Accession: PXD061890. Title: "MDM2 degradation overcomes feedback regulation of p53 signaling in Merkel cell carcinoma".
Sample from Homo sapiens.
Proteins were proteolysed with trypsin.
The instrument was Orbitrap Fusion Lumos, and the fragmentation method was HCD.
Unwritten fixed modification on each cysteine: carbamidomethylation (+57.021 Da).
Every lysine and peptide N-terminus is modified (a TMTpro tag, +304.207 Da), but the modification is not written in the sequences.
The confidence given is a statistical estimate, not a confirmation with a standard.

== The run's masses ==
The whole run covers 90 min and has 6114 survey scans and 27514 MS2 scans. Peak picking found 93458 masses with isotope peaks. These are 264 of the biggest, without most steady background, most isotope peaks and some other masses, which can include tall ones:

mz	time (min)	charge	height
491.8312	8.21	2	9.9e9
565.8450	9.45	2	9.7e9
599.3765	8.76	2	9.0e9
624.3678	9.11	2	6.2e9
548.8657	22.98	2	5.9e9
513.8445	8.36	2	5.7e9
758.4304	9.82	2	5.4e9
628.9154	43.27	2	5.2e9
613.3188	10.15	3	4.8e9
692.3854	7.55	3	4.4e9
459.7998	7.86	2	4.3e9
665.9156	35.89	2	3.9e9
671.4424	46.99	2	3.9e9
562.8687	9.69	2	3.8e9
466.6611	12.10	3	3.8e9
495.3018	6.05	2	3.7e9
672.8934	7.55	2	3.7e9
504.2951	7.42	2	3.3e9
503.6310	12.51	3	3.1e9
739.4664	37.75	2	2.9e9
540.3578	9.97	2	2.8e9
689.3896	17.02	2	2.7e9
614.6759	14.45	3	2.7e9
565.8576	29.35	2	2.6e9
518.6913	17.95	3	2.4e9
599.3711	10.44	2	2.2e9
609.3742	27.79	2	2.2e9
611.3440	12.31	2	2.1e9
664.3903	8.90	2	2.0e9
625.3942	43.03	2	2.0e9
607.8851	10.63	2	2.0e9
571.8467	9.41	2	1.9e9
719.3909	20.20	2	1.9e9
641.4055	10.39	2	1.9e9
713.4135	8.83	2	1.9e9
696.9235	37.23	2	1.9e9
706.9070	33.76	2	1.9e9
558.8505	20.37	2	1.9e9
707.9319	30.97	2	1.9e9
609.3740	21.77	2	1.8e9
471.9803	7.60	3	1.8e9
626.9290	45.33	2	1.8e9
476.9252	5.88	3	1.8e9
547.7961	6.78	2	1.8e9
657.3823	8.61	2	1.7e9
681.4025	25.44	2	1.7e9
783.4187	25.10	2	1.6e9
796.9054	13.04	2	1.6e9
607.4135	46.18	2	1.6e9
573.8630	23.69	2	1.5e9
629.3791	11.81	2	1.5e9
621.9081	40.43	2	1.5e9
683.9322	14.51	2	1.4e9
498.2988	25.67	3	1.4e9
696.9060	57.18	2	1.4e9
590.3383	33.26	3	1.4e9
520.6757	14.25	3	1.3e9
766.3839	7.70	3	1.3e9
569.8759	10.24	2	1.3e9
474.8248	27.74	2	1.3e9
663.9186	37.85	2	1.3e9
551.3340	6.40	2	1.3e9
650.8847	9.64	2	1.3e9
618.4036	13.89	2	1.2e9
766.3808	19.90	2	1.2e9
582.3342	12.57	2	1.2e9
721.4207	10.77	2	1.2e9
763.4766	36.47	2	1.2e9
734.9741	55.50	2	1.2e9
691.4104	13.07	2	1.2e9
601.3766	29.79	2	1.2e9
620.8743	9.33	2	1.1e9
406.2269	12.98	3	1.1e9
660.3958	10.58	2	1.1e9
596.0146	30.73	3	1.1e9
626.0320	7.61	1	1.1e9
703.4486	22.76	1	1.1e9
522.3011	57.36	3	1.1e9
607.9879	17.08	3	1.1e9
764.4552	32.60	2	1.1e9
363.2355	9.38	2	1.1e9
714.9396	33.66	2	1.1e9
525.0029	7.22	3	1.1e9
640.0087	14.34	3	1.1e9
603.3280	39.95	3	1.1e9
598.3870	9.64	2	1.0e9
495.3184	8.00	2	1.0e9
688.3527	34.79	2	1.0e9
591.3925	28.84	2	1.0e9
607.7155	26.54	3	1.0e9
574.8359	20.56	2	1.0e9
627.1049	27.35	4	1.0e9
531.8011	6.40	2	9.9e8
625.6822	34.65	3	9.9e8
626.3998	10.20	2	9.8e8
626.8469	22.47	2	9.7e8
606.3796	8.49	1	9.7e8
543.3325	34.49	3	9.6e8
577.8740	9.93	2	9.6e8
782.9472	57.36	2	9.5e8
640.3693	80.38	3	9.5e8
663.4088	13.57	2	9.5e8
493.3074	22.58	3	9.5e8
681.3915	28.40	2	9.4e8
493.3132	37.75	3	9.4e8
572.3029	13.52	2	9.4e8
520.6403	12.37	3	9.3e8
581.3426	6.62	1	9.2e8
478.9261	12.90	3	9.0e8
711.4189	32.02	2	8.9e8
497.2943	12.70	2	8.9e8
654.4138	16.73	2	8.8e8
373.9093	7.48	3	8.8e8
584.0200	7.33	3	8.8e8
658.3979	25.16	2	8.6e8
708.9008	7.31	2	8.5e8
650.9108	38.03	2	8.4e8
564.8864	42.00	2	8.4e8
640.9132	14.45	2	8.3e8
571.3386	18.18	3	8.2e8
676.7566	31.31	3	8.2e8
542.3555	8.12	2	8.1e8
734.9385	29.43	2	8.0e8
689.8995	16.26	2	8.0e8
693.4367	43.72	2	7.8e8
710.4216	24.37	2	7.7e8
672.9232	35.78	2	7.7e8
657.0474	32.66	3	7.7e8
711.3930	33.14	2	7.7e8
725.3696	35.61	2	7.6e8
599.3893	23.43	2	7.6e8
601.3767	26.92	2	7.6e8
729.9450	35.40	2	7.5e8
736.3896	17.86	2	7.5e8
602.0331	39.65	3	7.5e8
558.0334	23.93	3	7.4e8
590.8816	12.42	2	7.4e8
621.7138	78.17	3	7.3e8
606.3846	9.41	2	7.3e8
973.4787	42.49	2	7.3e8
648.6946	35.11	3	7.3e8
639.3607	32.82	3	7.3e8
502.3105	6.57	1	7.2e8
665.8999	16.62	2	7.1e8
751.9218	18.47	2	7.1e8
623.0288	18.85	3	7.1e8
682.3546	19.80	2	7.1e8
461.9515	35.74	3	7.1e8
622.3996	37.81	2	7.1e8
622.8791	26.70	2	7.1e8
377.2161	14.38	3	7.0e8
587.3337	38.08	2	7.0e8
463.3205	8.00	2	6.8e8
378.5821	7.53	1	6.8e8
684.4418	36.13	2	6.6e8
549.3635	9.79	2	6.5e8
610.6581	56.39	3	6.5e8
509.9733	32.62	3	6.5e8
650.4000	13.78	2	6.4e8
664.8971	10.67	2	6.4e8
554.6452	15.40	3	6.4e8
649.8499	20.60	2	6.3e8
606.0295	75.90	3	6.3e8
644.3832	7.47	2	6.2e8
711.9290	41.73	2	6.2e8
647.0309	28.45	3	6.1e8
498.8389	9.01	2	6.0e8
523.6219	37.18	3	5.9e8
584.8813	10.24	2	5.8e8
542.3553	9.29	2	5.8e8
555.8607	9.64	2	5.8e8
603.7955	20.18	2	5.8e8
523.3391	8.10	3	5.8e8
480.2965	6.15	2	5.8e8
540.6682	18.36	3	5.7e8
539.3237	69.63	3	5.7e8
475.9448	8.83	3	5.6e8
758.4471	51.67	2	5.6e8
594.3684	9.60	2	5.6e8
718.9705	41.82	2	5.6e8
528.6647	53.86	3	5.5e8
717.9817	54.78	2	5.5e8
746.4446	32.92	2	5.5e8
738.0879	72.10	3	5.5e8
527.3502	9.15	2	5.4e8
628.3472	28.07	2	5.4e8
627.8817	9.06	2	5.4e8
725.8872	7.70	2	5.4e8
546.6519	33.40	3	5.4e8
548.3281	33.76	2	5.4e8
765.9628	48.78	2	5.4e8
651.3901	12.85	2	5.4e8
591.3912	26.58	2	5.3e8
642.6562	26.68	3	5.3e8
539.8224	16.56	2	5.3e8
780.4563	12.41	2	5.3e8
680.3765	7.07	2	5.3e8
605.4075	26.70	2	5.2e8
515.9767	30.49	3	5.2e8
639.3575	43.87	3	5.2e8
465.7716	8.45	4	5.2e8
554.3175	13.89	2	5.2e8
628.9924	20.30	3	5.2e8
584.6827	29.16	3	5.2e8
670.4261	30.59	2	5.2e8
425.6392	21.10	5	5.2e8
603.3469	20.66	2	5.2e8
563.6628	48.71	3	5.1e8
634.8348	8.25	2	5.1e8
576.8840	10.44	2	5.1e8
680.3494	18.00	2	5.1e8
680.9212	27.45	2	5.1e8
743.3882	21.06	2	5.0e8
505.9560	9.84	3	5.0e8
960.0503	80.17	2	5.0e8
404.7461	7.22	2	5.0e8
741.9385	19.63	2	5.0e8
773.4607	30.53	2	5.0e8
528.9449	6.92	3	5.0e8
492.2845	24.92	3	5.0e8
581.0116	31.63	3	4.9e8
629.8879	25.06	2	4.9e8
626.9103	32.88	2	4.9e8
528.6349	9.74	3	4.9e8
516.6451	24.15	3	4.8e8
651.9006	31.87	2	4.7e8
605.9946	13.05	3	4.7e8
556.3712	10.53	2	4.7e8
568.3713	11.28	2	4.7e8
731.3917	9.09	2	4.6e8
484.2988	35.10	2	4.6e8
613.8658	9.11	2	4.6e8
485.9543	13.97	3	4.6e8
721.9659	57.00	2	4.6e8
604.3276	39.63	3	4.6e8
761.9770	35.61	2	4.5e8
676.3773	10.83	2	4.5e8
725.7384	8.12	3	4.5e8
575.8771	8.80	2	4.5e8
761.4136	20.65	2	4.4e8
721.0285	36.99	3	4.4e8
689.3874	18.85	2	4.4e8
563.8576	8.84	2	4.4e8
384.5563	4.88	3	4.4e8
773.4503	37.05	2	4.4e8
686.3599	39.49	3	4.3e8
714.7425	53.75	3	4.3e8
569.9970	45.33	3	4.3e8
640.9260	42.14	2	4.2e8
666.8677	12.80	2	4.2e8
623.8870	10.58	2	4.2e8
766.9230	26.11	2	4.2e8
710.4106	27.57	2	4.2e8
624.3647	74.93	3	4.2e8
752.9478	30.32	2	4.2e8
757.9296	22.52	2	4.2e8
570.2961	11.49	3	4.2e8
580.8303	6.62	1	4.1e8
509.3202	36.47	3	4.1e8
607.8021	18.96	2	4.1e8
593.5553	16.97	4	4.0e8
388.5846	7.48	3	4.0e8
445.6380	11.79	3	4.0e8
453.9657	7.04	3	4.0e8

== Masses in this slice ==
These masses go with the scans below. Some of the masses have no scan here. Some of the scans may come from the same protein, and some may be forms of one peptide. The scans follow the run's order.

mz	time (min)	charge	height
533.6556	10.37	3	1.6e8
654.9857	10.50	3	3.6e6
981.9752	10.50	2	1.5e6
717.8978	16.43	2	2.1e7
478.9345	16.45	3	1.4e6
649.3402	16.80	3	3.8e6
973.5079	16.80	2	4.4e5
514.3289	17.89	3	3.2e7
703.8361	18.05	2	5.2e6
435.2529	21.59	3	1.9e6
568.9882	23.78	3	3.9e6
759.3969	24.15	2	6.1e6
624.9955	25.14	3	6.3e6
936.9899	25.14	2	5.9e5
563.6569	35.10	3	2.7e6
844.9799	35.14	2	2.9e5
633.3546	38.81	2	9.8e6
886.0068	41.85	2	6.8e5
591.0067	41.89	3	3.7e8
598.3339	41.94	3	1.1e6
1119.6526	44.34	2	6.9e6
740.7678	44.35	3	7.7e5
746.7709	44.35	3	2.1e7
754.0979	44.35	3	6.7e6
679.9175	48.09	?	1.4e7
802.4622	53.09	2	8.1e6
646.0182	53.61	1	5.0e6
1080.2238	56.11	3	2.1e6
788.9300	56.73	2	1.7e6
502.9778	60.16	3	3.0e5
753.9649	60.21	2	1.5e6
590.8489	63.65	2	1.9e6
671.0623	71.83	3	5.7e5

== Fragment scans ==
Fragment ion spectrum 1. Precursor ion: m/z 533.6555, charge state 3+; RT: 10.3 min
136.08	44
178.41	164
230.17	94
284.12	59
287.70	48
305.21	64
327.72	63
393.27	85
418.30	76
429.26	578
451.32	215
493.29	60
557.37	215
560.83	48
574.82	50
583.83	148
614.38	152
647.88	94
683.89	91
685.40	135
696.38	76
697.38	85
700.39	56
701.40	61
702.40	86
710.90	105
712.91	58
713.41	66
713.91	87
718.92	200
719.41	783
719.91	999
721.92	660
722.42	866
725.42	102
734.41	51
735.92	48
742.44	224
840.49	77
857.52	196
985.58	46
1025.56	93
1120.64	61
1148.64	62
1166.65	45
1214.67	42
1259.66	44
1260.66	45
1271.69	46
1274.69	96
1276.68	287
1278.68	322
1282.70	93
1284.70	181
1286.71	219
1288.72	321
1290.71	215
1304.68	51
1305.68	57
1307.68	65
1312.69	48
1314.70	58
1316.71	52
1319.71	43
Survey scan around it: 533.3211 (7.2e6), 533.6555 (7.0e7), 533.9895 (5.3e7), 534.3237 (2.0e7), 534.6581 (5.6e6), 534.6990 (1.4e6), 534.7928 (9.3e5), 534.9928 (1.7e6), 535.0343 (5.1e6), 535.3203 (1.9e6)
Peptide: IRPADQYK
Confidence: almost certain, 98%
Next best: n/a
From: Unconventional myosin-VI (MYO6, Q9UM54)
Assignments:
immonium Y 136.08
int(PAD) 284.12
b2++ 287.70
cleaved tag 305.21
b3-NH3++ 327.72
b1 418.30
b5++ 429.26
y1 451.32
b6++ 493.29
b2-NH3 557.37
b7++ 574.82
y2 614.38
y3-NH3 725.42
y3 742.44
b5-NH3 840.49
b5 857.52
b6 985.58
y6 1025.56
a7 1120.64
b7 1148.64

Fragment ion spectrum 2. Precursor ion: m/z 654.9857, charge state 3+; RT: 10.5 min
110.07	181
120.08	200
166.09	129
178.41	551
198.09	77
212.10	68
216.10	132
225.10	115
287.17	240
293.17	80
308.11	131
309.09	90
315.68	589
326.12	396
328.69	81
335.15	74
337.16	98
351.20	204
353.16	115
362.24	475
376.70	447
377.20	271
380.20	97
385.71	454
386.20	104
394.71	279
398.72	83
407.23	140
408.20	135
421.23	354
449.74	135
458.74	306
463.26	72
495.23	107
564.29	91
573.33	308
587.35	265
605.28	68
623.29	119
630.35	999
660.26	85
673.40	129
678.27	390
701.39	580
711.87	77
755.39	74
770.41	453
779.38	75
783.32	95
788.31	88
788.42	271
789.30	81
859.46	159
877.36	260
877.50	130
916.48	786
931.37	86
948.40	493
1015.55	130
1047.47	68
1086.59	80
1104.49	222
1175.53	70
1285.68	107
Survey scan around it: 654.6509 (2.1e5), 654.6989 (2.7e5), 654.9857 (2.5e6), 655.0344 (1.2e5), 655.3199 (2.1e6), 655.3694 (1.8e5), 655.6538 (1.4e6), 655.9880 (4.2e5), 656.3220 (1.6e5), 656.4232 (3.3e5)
Peptide: GPNGASAGVAAQHSQCF
Confidence: almost certain, 99%
Next best: n/a
From: Pyruvate dehydrogenase E1 component subunit beta, mitochondrial (PDHB, P11177)
Assignments:
immonium H 110.07
immonium F 120.08
y1 166.09
int(SQ-H2O) 198.09
int(PN) 212.10
int(SQ) 216.10
int(HS) 225.10
y2-H2O 308.11
y2 326.12
int(QHS-H2O) 335.15
int(AQH) 337.16
int(QHS) 353.16
b1 362.24
int(AAQH) 408.20
b3 573.33
b4 630.35
y5-H2O 660.26
a5 673.40
y5 678.27
b5 701.39
b13++ 711.87
b14++ 755.39
b6-H2O 770.41
y6-H2O 788.31
b6 788.42
y6-NH3 789.30
b7 859.46
y7 877.36
b8 916.48
y8-NH3 931.37
y8 948.40
b9 1015.55
y9 1047.47
b10 1086.59
y10 1104.49
y11 1175.53
b12 1285.68

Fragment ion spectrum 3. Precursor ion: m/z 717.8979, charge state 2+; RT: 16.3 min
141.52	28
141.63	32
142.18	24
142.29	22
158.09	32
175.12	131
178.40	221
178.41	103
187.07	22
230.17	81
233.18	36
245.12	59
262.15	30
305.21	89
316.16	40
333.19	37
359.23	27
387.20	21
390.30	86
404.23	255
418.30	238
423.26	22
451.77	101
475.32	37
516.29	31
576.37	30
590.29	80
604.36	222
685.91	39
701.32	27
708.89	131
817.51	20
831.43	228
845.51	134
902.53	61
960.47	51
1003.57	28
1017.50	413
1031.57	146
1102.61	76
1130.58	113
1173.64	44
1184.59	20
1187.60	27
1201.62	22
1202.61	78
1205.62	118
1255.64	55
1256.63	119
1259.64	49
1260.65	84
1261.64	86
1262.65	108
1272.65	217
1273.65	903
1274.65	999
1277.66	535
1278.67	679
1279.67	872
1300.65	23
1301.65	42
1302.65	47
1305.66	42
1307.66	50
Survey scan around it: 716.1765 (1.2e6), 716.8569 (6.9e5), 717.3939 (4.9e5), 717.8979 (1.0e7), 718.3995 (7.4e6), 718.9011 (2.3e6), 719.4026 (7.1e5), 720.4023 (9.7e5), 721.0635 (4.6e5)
Peptide: LGELQGEAASR
Confidence: almost certain, 99%
Next best: n/a
From: Golgin subfamily A member 3 (GOLGA3, Q08378)
Assignments:
y1-NH3 158.09
y1 175.12
y2-NH3 245.12
y2 262.15
cleaved tag 305.21
y3-NH3 316.16
y3 333.19
y4-NH3 387.20
a1 390.30
y4 404.23
b1 418.30
b2 475.32
a3 576.37
y6 590.29
b3 604.36
y7-NH3 701.32
precursor-H2O++ 708.89
a5 817.51
y8 831.43
b5 845.51
b6 902.53
y9 960.47
a7 1003.57
y10 1017.50
b7 1031.57
b8 1102.61
b9 1173.64

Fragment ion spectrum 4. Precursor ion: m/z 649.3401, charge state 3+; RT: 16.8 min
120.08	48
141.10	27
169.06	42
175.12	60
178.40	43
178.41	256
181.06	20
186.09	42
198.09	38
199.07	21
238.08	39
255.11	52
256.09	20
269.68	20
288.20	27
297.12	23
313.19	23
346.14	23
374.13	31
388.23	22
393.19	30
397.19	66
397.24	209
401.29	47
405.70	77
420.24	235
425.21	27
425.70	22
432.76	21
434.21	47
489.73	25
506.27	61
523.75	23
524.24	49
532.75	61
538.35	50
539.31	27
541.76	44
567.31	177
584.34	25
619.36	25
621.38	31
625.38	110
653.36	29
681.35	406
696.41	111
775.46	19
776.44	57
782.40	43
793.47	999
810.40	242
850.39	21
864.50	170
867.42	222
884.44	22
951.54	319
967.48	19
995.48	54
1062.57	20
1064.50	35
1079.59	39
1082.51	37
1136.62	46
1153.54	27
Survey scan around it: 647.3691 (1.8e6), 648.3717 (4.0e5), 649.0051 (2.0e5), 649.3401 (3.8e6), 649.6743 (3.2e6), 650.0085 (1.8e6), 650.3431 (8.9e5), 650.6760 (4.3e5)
Peptide: DFNEGQSAPASHLIR
Confidence: almost certain, 99%
Next best: n/a
From: Tumor protein p73 (TP73, O15350)
Assignments:
immonium F 120.08
y1 175.12
int(GQ) 186.09
y4++ 269.68
y2 288.20
y5++ 313.19
y7-H2O++ 388.23
int(PASH) 393.19
y7++ 397.24
y3 401.29
b1 420.24
y8++ 432.76
int(PASHL) 506.27
y4 538.35
a2 539.31
b2 567.31
int(PASHLI) 619.36
y5 625.38
a3 653.36
b3 681.35
y6 696.41
y7-H2O 775.46
y7-NH3 776.44
a4 782.40
y7 793.47
b4 810.40
b5-NH3 850.39
y8 864.50
b5 867.42
y9 951.54
a6 967.48
b6 995.48
y10-NH3 1062.57
b7-H2O 1064.50
y10 1079.59
b7 1082.51
y11 1136.62
b8 1153.54

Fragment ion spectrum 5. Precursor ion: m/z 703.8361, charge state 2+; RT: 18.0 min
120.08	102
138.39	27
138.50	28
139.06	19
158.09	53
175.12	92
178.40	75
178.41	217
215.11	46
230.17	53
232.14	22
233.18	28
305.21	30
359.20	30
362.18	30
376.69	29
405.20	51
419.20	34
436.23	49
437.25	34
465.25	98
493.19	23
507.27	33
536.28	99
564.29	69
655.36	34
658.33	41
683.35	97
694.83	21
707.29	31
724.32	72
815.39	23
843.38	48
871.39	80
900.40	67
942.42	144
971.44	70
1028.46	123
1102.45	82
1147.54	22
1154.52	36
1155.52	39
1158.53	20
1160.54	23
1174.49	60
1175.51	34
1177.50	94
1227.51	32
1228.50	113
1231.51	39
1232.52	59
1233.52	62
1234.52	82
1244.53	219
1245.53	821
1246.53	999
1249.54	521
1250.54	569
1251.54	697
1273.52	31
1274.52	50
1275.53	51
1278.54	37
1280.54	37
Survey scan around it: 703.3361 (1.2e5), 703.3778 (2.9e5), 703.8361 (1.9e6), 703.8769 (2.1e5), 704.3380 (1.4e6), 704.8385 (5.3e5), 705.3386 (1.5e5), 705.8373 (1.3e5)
Peptide: CAFCGAGFGR
Confidence: almost certain, 99%
Next best: n/a
From: Zinc finger protein 316 (ZNF316, A6NFI3)
Assignments:
immonium F 120.08
y1-NH3 158.09
y1 175.12
y2-NH3 215.11
y2 232.14
cleaved tag 305.21
y3-NH3 362.18
y4-NH3 419.20
y4 436.23
a1 437.25
b1 465.25
y5 507.27
b2 536.28
y6 564.29
a3 655.36
b3 683.35
precursor-H2O++ 694.83
y7-NH3 707.29
y7 724.32
a4 815.39
b4 843.38
y8 871.39
b5 900.40
y9 942.42
b6 971.44
b7 1028.46

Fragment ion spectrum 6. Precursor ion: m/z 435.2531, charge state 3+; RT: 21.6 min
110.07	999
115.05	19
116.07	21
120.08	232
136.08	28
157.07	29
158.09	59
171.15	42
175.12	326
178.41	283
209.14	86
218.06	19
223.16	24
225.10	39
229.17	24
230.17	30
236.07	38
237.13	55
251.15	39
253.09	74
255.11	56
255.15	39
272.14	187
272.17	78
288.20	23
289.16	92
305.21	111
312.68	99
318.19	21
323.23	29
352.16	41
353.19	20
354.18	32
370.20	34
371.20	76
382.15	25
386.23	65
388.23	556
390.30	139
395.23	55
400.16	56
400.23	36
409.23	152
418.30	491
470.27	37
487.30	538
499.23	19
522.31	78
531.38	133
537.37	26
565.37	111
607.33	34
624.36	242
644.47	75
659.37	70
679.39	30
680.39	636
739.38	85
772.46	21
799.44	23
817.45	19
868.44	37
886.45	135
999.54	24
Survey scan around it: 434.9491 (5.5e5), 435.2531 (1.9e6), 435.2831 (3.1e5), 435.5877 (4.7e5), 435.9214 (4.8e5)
Peptide: LFDHVVNR
Confidence: almost certain, 99%
Next best: n/a
From: Unconventional myosin-VI (MYO6, Q9UM54)
Assignments:
immonium H 110.07
immonium F 120.08
y1-NH3 158.09
y1 175.12
int(HV-CO) 209.14
int(DH-CO) 225.10
int(HV) 237.13
int(DH) 253.09
y2-NH3 272.14
y2 289.16
cleaved tag 305.21
y5++ 312.68
int(DHV) 352.16
y6++ 370.20
y3-NH3 371.20
y3 388.23
a1 390.30
int(FDH) 400.16
b4-H2O++ 400.23
b4++ 409.23
b1 418.30
y4-NH3 470.27
y4 487.30
int(FDHV) 499.23
a2 537.37
b2 565.37
y5-NH3 607.33
y5 624.36
b3 680.39
y6 739.38
b4-H2O 799.44
b4 817.45
y7-H2O 868.44
y7 886.45

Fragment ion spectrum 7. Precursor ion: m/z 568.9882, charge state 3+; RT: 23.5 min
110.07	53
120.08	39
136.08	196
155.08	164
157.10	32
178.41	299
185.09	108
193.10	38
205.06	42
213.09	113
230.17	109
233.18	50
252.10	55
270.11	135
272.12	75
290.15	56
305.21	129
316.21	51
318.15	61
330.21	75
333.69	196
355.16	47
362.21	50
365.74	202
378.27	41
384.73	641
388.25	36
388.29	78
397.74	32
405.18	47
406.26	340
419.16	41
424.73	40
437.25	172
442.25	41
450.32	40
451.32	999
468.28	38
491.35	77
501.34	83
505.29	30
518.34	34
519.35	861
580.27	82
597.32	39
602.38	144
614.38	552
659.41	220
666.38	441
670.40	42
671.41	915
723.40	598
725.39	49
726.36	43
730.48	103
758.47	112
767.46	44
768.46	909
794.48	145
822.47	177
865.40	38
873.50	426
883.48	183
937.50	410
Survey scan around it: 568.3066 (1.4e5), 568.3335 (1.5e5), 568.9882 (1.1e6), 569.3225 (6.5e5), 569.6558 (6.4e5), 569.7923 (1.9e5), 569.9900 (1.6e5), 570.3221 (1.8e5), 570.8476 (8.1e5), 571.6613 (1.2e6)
Peptide: TLM(+15.99)GVDPGYK
Confidence: almost certain, 99%
Next best: n/a
From: S1 RNA-binding domain-containing protein 1 (SRBD1, Q8N5C6)
Assignments:
immonium Y 136.08
int(PG) 155.08
int(GV) 157.10
int(DP-CO) 185.09
int(M(+15.99)G) 205.06
int(DP) 213.09
int(DPG) 270.11
int(GVD) 272.12
cleaved tag 305.21
int(PGY) 318.15
a1 378.27
y4++ 384.73
b1 406.26
int(M(+15.99)GVD) 419.16
y5++ 442.25
y1 451.32
a2 491.35
b2-H2O 501.34
b2 519.35
b3-CH4SO 602.38
y2 614.38
b4-CH4SO 659.41
b3 666.38
y3 671.41
b4 723.40
b5-CH4SO 758.47
y4 768.46
a5 794.48
b5 822.47
b6-CH4SO 873.50
y5 883.48
b6 937.50

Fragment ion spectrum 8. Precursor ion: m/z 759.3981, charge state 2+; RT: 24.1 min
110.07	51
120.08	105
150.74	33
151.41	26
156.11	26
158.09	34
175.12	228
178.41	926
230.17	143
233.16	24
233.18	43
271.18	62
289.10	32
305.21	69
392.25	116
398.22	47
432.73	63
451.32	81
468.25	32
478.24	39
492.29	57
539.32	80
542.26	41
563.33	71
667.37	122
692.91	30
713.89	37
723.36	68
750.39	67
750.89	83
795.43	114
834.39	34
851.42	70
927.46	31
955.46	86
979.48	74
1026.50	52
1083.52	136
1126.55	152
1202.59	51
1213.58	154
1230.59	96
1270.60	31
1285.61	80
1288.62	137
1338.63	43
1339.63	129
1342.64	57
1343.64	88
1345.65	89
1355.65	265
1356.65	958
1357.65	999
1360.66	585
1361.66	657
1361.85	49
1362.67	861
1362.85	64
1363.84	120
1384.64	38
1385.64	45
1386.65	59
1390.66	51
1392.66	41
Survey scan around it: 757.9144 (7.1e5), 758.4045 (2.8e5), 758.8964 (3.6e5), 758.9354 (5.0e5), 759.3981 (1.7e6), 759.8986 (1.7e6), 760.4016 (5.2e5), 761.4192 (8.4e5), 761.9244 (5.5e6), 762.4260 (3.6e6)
Peptide: SFQQCAGFIR
Confidence: almost certain, 99%
Next best: n/a
From: S1 RNA-binding domain-containing protein 1 (SRBD1, Q8N5C6)
Assignments:
immonium F 120.08
y1-NH3 158.09
y1 175.12
y2-NH3 271.18
int(CAG) 289.10
cleaved tag 305.21
b1 392.25
y4 492.29
b2 539.32
y5 563.33
b3 667.37
y6 723.36
precursor-H2O++ 750.39
precursor-NH3++ 750.89
b4 795.43
y7-NH3 834.39
y7 851.42
a5 927.46
b5 955.46
y8 979.48
b6 1026.50
b7 1083.52
y9 1126.55
a8 1202.59
b8 1230.59

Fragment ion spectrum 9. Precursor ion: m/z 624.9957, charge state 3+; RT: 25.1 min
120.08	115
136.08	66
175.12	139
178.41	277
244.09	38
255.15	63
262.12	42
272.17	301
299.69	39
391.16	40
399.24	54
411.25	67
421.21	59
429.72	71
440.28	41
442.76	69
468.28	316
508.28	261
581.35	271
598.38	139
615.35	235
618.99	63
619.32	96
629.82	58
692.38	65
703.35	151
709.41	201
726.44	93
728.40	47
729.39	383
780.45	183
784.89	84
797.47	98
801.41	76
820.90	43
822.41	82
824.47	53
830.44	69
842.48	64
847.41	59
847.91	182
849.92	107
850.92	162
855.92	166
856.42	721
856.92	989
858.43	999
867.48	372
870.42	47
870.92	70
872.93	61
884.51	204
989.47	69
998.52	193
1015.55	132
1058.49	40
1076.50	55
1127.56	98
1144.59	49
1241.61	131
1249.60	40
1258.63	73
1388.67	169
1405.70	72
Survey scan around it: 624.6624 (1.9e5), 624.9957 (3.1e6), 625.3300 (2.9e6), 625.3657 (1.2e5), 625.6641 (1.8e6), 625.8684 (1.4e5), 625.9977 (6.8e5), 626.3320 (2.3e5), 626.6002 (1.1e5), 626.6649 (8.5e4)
Peptide: YFNEMSAQGLRPR
Confidence: almost certain, 99%
Next best: n/a
From: Coiled-coil domain-containing protein 6 (CCDC6, Q16204)
Assignments:
immonium F 120.08
immonium Y 136.08
y1 175.12
int(NE) 244.09
y2-NH3 255.15
int(FN) 262.12
y2 272.17
y5++ 299.69
int(FNE) 391.16
y7++ 399.24
y3-NH3 411.25
a1 440.28
y8++ 442.76
b1 468.28
y9++ 508.28
y5-NH3 581.35
y5 598.38
b2 615.35
precursor-H2O+++ 618.99
precursor-NH3+++ 619.32
y11++ 629.82
y12++ 703.35
y6-NH3 709.41
y6 726.44
b3 729.39
y7-NH3 780.45
y7 797.47
b11++ 801.41
a4 830.44
b4 858.43
y8-NH3 867.48
y8 884.51
b5 989.47
y9-NH3 998.52
y9 1015.55
b6-H2O 1058.49
b6 1076.50
y10-NH3 1127.56
y10 1144.59
y11-NH3 1241.61
y11 1258.63
y12-NH3 1388.67
y12 1405.70

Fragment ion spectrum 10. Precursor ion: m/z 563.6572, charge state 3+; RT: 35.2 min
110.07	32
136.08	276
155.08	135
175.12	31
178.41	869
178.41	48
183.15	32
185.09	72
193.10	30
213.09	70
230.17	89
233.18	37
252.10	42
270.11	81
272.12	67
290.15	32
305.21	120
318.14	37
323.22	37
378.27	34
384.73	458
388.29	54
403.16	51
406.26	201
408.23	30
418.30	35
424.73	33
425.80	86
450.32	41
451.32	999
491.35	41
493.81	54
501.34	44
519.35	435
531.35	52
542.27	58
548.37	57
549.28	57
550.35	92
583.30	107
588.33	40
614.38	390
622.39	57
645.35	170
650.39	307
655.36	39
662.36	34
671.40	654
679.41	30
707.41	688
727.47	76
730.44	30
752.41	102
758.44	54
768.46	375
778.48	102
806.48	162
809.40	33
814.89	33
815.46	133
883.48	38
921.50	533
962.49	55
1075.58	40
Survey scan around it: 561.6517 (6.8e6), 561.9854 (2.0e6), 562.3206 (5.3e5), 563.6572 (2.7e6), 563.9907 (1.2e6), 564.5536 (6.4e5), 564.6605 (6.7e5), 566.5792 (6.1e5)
Against scan 7, this peptide measures about 15.99 Da lighter. Recurring here: scan 7's b1, b2, y1, y2, y3, y4, y4++ and y5. Shifted by that mass: scan 7's b3 to 650.39, b4 to 707.41, b5 to 806.48, b6 to 921.50.
Peptide: TLMGVDPGYK
Confidence: almost certain, 99%
Next best: n/a
From: S1 RNA-binding domain-containing protein 1 (SRBD1, Q8N5C6)
Assignments:
immonium Y 136.08
int(PG) 155.08
int(DP-CO) 185.09
int(DP) 213.09
int(DPG) 270.11
int(GVD) 272.12
cleaved tag 305.21
int(PGY) 318.14
a1 378.27
y4++ 384.73
int(MGVD) 403.16
b1 406.26
y1 451.32
a2 491.35
b2-H2O 501.34
b2 519.35
y2 614.38
a3 622.39
b3 650.39
y3 671.40
a4 679.41
b4 707.41
y4 768.46
a5 778.48
b5 806.48
y5 883.48
b6 921.50
b8 1075.58

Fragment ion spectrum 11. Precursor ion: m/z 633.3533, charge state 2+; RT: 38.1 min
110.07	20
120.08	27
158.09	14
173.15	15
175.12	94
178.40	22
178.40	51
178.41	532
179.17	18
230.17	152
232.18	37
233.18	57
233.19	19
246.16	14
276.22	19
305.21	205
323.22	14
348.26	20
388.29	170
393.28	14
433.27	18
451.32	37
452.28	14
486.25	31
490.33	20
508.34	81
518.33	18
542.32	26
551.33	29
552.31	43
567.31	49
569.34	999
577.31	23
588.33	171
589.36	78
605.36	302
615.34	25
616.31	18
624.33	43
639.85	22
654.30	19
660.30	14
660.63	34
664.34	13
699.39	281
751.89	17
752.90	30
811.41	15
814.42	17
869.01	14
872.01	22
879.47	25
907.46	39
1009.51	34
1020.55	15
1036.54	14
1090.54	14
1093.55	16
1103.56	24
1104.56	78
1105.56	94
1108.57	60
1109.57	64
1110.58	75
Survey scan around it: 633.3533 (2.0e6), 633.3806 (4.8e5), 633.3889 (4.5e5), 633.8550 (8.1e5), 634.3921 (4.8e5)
Peptide: FDGPWIAR
Confidence: more likely than not, 80%
Next best: n/a
From: Unconventional myosin-VI (MYO6, Q9UM54), if the peptide is right
Assignments:
immonium F 120.08
y1-NH3 158.09
y1 175.12
y2 246.16
cleaved tag 305.21
b1 452.28
b2 567.31
b3 624.33
y6 699.39
y7 814.42
a5 879.47
b5 907.46
b6 1020.55

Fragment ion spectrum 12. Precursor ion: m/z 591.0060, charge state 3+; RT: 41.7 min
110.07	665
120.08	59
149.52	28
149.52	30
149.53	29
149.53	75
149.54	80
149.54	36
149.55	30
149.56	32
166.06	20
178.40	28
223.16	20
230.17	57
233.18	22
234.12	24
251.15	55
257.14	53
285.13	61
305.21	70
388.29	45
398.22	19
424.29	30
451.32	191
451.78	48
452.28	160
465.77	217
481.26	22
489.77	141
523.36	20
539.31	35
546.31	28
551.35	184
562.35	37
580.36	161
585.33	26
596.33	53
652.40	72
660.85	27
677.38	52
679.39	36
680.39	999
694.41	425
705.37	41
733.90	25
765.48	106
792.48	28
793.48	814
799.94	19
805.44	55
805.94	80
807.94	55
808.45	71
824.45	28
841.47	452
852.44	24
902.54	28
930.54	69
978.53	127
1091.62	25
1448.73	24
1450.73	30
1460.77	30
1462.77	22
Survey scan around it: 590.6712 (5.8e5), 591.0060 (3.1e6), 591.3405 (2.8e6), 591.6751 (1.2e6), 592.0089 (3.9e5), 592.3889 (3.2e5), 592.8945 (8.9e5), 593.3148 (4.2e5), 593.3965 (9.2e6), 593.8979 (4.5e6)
Peptide: FVEIHFNEK
Confidence: almost certain, 99%
Next best: n/a
From: Unconventional myosin-VI (MYO6, Q9UM54)
Assignments:
immonium H 110.07
immonium F 120.08
int(IH-CO) 223.16
int(IH) 251.15
int(HF-CO) 257.14
int(HF) 285.13
cleaved tag 305.21
int(IHF) 398.22
a1 424.29
y1 451.32
b1 452.28
b5++ 465.77
y5-NH3++ 481.26
y5++ 489.77
a2 523.36
b6++ 539.31
y6++ 546.31
b2 551.35
y2-H2O 562.35
y2 580.36
precursor-NH3+++ 585.33
b7++ 596.33
a3 652.40
b8++ 660.85
y3-NH3 677.38
b3 680.39
y3 694.41
a4 765.48
b4 793.48
y4-NH3 824.45
y4 841.47
a5 902.54
b5 930.54
y5 978.53
y6 1091.62

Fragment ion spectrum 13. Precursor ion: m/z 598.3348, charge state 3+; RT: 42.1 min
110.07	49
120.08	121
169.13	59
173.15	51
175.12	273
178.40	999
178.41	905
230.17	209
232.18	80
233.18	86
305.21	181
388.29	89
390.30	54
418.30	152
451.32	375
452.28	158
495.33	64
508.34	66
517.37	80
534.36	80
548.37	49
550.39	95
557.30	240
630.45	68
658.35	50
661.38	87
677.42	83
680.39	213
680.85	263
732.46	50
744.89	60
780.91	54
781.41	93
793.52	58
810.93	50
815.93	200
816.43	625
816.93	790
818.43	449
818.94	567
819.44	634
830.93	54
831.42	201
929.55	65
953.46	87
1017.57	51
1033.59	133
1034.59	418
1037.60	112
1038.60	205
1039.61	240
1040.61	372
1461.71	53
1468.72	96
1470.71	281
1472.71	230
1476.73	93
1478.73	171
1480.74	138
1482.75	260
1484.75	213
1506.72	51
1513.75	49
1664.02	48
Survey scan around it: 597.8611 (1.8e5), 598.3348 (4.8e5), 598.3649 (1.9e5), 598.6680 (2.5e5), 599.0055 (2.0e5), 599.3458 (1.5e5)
Peptide: not identified

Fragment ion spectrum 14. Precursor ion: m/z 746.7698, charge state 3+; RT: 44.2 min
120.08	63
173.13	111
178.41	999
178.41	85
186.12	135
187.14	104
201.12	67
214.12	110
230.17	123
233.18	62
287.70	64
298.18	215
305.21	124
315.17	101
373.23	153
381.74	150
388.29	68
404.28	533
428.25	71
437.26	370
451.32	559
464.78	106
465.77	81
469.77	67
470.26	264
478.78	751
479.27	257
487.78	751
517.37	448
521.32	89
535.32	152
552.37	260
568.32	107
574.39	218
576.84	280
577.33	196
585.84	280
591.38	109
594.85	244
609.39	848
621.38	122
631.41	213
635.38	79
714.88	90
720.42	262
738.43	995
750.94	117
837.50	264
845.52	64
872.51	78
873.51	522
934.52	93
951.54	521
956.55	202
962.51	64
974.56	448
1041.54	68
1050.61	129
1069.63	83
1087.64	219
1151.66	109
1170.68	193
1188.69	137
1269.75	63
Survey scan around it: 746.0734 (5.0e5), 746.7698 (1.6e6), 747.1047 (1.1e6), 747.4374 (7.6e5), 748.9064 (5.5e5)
Peptide: VLGGNQTLTVNVEGTK
Confidence: almost certain, 99%
Next best: n/a
From: Nucleoporin p54 (NUP54, Q7Z3B4)
Assignments:
int(TV-CO) 173.13
int(VN-CO) 186.12
int(TV) 201.12
int(VN) 214.12
cleaved tag 305.21
int(TVN) 315.17
b1 404.28
int(LTVN) 428.25
y1 451.32
b2 517.37
y2 552.37
b3 574.39
y3-H2O 591.38
y3 609.39
b4 631.41
y4-H2O 720.42
y4 738.43
y5 837.50
a6 845.52
b6 873.51
y6-NH3 934.52
y6 951.54
b7-H2O 956.55
b7 974.56
y7 1050.61
b8-H2O 1069.63
b8 1087.64
y8 1151.66
b9-H2O 1170.68
b9 1188.69
b10-H2O 1269.75

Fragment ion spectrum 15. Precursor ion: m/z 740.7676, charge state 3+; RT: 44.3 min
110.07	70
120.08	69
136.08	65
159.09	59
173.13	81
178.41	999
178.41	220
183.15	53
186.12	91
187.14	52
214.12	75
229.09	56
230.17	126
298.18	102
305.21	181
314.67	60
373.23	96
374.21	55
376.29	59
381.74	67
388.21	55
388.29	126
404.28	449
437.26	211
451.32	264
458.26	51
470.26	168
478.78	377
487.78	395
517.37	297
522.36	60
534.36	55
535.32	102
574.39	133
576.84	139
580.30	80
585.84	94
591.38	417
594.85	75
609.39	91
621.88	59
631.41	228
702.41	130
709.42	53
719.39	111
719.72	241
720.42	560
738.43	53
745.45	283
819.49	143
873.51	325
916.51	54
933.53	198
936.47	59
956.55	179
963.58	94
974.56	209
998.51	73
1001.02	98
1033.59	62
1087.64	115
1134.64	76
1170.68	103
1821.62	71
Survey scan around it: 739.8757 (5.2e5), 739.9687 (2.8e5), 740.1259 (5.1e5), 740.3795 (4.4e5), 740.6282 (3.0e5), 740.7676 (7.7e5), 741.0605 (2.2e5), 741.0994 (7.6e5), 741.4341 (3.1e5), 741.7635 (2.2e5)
Peptide: not identified

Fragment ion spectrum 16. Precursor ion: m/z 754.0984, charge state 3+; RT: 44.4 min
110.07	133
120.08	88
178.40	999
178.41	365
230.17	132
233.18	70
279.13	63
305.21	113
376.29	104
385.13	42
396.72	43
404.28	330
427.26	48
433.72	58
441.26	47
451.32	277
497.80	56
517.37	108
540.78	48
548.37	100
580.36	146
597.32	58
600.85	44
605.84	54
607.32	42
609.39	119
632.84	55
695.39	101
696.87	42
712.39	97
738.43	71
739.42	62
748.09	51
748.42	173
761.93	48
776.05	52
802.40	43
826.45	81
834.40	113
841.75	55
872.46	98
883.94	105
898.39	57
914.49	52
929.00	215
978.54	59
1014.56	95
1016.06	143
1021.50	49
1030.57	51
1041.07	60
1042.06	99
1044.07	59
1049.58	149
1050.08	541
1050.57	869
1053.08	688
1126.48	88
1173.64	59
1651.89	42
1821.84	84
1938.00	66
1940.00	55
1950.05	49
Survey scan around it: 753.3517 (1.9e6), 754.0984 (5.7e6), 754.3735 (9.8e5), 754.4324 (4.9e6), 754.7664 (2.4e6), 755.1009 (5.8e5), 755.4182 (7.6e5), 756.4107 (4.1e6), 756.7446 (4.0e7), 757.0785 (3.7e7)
Peptide: VLGGNQTLTVNVEGTK + a sodium ion in place of a proton (+21.982 Da) (site open)
Confidence: less likely, 25%
Next best: TMKHTTDLDASK [less likely, 5%]
From: Nucleoporin p54 (NUP54, Q7Z3B4), if the peptide is right
Assignments for the leading candidate:
cleaved tag 305.21
a1 376.29
b1 404.28
y1 451.32
b2 517.37
y3 609.39
precursor-H2O+++ 748.09
precursor-NH3+++ 748.42
y14++ 872.46
y15++ 929.00
y8 1173.64
b13 1651.89

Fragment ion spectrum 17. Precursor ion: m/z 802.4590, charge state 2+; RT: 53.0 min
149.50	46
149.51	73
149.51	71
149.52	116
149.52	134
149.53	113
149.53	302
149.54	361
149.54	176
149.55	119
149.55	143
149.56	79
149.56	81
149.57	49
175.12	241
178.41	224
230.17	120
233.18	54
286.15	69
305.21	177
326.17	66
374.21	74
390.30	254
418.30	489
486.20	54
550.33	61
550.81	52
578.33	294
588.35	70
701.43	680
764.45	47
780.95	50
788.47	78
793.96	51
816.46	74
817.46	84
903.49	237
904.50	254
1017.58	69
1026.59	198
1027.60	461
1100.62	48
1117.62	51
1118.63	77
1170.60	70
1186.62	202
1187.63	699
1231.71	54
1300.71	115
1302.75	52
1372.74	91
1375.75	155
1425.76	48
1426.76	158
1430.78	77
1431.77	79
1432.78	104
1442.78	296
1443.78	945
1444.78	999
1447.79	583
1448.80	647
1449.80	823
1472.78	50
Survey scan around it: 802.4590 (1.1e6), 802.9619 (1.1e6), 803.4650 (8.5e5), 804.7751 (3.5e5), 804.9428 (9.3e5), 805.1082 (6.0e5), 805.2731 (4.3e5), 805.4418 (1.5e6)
Peptide: ICPIDITLAQR
Confidence: almost certain, 99%
Next best: n/a
From: Eukaryotic translation initiation factor 2D (EIF2D, P41214)
Assignments:
y1 175.12
y2-NH3 286.15
cleaved tag 305.21
int(PID) 326.17
y3 374.21
a1 390.30
b1 418.30
int(CPID) 486.20
a2 550.33
b2 578.33
y5 588.35
y6 701.43
b4 788.47
y7 816.46
b5 903.49
b5 isotope 904.50
y9 1026.59
b7 1117.62
y10 1186.62

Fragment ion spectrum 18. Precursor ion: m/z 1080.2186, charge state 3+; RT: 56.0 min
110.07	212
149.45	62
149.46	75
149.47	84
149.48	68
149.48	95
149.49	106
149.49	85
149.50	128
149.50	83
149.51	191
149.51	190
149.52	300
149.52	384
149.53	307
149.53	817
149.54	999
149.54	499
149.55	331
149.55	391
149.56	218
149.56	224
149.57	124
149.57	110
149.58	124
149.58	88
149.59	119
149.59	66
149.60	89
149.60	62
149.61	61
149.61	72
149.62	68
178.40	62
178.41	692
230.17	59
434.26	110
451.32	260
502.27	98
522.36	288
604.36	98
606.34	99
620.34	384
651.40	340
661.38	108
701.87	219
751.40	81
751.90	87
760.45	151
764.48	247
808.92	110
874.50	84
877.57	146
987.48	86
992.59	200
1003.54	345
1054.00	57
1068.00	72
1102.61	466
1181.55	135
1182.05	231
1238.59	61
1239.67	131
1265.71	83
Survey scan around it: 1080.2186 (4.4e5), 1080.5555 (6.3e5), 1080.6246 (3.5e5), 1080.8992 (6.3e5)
Peptide: EGLGVNEVHYVDNQDCIDLIEAK
Confidence: almost certain, 99%
Next best: n/a
From: Unconventional myosin-VI (MYO6, Q9UM54)
Assignments:
immonium H 110.07
b1 434.26
y1 451.32
y2 522.36
b3 604.36
b9++ 620.34
y3 651.40
b4 661.38
b10++ 701.87
b11++ 751.40
b11++ isotope 751.90
b5 760.45
y4 764.48
b12++ 808.92
b6 874.50
y5 877.57
b15++ 987.48
y6 992.59
b7 1003.54
b8 1102.61
b18++ 1181.55
b18++ isotope 1182.05
b9 1239.67
y8 1265.71

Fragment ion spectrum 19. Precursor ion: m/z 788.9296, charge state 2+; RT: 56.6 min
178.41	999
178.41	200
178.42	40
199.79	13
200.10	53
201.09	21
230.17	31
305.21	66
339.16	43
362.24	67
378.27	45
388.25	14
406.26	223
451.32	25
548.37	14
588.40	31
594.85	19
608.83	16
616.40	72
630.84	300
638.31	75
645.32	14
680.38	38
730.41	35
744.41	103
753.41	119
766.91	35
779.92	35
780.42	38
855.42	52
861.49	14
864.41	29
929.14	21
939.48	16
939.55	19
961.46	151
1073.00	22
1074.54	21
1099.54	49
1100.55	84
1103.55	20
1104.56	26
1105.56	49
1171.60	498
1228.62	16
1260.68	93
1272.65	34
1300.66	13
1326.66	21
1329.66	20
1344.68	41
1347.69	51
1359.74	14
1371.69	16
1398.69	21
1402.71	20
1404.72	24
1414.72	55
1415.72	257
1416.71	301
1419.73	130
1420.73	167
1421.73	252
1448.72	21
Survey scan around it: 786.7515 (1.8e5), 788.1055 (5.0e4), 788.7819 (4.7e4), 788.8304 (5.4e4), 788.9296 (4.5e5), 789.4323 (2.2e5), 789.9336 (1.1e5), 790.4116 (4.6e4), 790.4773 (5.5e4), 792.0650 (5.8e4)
Peptide: TPLPPELADVQA with a sodium ion in place of a proton (+21.982 Da) (unlocalised)
Confidence: highly likely, 90%
Next best: n/a
From: Zinc finger protein 706 (ZNF706, Q9Y5V0)
Assignments:
y2-H2O 200.10
y2-NH3 201.09
cleaved tag 305.21
a1 378.27
b1 406.26
a3 588.40
b3 616.40
y6 638.31
precursor-H2O++ 779.92
precursor-NH3++ 780.42
y8 864.41
b6 939.55
y9 961.46
y10 1074.54
y11 1171.60
b9 1260.68
b10 1359.74

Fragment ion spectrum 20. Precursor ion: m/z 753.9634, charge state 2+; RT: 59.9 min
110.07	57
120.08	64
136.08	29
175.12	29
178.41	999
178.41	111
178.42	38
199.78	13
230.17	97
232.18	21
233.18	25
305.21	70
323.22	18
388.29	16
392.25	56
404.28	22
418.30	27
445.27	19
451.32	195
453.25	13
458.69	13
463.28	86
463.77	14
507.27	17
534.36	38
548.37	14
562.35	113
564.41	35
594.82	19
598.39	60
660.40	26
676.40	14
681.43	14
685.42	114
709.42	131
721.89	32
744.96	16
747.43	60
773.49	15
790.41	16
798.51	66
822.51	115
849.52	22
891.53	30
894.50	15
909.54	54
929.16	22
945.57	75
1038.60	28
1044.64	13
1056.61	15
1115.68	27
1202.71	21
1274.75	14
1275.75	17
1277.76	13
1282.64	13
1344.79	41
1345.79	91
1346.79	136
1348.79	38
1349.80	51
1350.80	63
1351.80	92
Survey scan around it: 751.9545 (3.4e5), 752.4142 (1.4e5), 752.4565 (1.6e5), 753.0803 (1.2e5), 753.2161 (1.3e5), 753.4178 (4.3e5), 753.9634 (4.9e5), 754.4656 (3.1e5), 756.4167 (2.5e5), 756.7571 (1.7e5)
Peptide: SAVFLSFK
Confidence: almost certain, 99%
Next best: n/a
From: Lethal(3)malignant brain tumor-like protein 3 (L3MBTL3, Q96JM7)
Assignments:
immonium F 120.08
cleaved tag 305.21
b1 392.25
b2-H2O 445.27
y1 451.32
b2 463.28
a3 534.36
b3 562.35
y2 598.39
a4 681.43
y3 685.42
b4 709.42
precursor-H2O++ 744.96
y4 798.51
b5 822.51
b6-H2O 891.53
b6 909.54
y5 945.57
b7-H2O 1038.60
y6 1044.64
b7 1056.61
y7 1115.68

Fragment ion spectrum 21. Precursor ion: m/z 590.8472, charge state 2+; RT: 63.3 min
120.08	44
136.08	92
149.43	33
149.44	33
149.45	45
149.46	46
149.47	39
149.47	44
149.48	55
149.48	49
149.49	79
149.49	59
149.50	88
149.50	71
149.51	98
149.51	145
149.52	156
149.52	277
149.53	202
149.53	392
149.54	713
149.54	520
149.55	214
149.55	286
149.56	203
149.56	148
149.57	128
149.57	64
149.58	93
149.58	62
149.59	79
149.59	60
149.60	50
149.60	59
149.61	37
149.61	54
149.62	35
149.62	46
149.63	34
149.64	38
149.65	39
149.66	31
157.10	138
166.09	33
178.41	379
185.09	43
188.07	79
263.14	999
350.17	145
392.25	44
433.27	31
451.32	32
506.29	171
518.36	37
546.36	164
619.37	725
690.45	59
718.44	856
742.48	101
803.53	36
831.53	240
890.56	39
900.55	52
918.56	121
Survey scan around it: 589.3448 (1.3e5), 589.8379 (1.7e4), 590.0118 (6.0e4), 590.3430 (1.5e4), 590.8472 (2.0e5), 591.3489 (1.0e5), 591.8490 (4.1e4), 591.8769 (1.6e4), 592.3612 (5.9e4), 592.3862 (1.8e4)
Peptide: SGGIVISPF
Confidence: almost certain, 99%
Next best: n/a
From: Coiled-coil domain-containing protein 6 (CCDC6, Q16204)
Assignments:
immonium F 120.08
y1 166.09
y2 263.14
y3 350.17
b1 392.25
b3 506.29
b4 619.37
a5 690.45
b5 718.44
a6 803.53
b6 831.53
a7 890.56
b7-H2O 900.55
b7 918.56

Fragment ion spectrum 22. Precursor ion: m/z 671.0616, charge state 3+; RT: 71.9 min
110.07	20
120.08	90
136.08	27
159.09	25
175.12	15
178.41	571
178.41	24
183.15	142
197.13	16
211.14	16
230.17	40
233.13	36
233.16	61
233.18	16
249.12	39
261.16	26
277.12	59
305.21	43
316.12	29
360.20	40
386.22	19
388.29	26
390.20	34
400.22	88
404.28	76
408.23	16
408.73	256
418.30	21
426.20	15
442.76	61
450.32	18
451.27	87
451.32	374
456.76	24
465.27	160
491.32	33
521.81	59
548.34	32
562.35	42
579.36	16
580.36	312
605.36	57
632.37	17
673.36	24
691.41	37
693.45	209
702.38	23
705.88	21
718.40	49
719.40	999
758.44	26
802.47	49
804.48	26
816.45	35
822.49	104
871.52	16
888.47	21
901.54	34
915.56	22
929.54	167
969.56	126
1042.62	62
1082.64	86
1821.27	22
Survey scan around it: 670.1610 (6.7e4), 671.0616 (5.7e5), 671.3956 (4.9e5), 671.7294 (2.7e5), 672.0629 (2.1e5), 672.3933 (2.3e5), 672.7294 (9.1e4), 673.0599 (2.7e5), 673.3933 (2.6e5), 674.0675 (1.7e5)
Peptide: VSGGNPILFELEK
Confidence: almost certain, 99%
Next best: n/a
From: Eukaryotic translation initiation factor 2D (EIF2D, P41214)
Assignments:
immonium F 120.08
int(PI-CO) 183.15
int(PI) 211.14
int(LF-CO) 233.16
int(FE-CO) 249.12
int(LF) 261.16
int(FE) 277.12
cleaved tag 305.21
int(SGGN) 316.12
int(LFE) 390.20
b1 404.28
y1 451.32
b2 491.32
b3 548.34
y2-H2O 562.35
y2 580.36
b4 605.36
a5 691.41
y3 693.45
b5-NH3 702.38
b5 719.40
y4-H2O 804.48
b6 816.45
y4 822.49
a7 901.54
b7 929.54
y5 969.56
b8 1042.62
y6 1082.64

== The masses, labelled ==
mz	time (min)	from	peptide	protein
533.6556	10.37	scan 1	IRPADQYK	MYO6
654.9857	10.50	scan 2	GPNGASAGVAAQHSQCF	PDHB
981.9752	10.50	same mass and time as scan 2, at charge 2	GPNGASAGVAAQHSQCF	PDHB
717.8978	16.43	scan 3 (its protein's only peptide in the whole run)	LGELQGEAASR	GOLGA3 (rests on one peptide)
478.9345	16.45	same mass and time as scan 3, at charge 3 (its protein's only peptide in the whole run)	LGELQGEAASR	GOLGA3 (rests on one peptide)
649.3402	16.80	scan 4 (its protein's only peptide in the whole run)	DFNEGQSAPASHLIR	TP73 (rests on one peptide)
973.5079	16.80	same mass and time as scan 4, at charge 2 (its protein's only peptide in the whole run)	DFNEGQSAPASHLIR	TP73 (rests on one peptide)
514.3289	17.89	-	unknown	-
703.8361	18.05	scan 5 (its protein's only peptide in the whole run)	CAFCGAGFGR	ZNF316 (rests on one peptide)
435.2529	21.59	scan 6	LFDHVVNR	MYO6
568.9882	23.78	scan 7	TLM(+15.99)GVDPGYK	SRBD1
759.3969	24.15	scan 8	SFQQCAGFIR	SRBD1
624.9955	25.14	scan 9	YFNEMSAQGLRPR	CCDC6
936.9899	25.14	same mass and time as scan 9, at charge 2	YFNEMSAQGLRPR	CCDC6
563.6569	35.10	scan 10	TLMGVDPGYK	SRBD1
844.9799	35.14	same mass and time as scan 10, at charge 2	TLMGVDPGYK	SRBD1
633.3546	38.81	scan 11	FDGPWIAR (uncertain)	MYO6, if the peptide is right
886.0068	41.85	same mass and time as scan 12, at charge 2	FVEIHFNEK	MYO6
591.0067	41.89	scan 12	FVEIHFNEK	MYO6
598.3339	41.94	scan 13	unknown	-
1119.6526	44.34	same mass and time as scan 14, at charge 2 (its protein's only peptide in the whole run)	VLGGNQTLTVNVEGTK	NUP54 (rests on one peptide)
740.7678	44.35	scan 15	unknown	-
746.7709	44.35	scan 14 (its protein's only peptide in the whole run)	VLGGNQTLTVNVEGTK	NUP54 (rests on one peptide)
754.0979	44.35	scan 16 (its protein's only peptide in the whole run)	VLGGNQTLTVNVEGTK and a sodium ion in place of a proton (+21.982 Da), position not fixed by the fragments (only a guess)	NUP54, if the peptide is right (rests on one peptide)
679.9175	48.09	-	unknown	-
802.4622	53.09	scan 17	ICPIDITLAQR	EIF2D
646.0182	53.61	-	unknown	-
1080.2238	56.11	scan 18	EGLGVNEVHYVDNQDCIDLIEAK	MYO6
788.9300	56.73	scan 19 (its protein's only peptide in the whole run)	TPLPPELADVQA with a sodium ion in place of a proton (+21.982 Da); the site is not settled	ZNF706 (rests on one peptide)
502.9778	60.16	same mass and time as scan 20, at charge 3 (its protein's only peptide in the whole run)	SAVFLSFK	L3MBTL3 (rests on one peptide)
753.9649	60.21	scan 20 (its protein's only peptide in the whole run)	SAVFLSFK	L3MBTL3 (rests on one peptide)
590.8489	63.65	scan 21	SGGIVISPF	CCDC6
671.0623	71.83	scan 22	VSGGNPILFELEK	EIF2D

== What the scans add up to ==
- Scans 1, 6, 12 and 18: 4 peptides of Unconventional myosin-VI (MYO6, Q9UM54). These scans cover residues 209-217, 431-438, 499-521 and 1185-1192 of its 1294 residues. Scan 11 may belong here too.
- Scans 7, 8 and 10: 2 peptides of S1 RNA-binding domain-containing protein 1 (SRBD1, Q8N5C6). These scans cover residues 538-547 and 758-767 of its 995 residues.
- Scans 9 and 21: 2 peptides of Coiled-coil domain-containing protein 6 (CCDC6, Q16204). These scans cover residues 46-54 and 336-348 of its 474 residues.
- Scans 17 and 22: 2 peptides of Eukaryotic translation initiation factor 2D (EIF2D, P41214). These scans cover residues 65-77 and 488-498 of its 584 residues.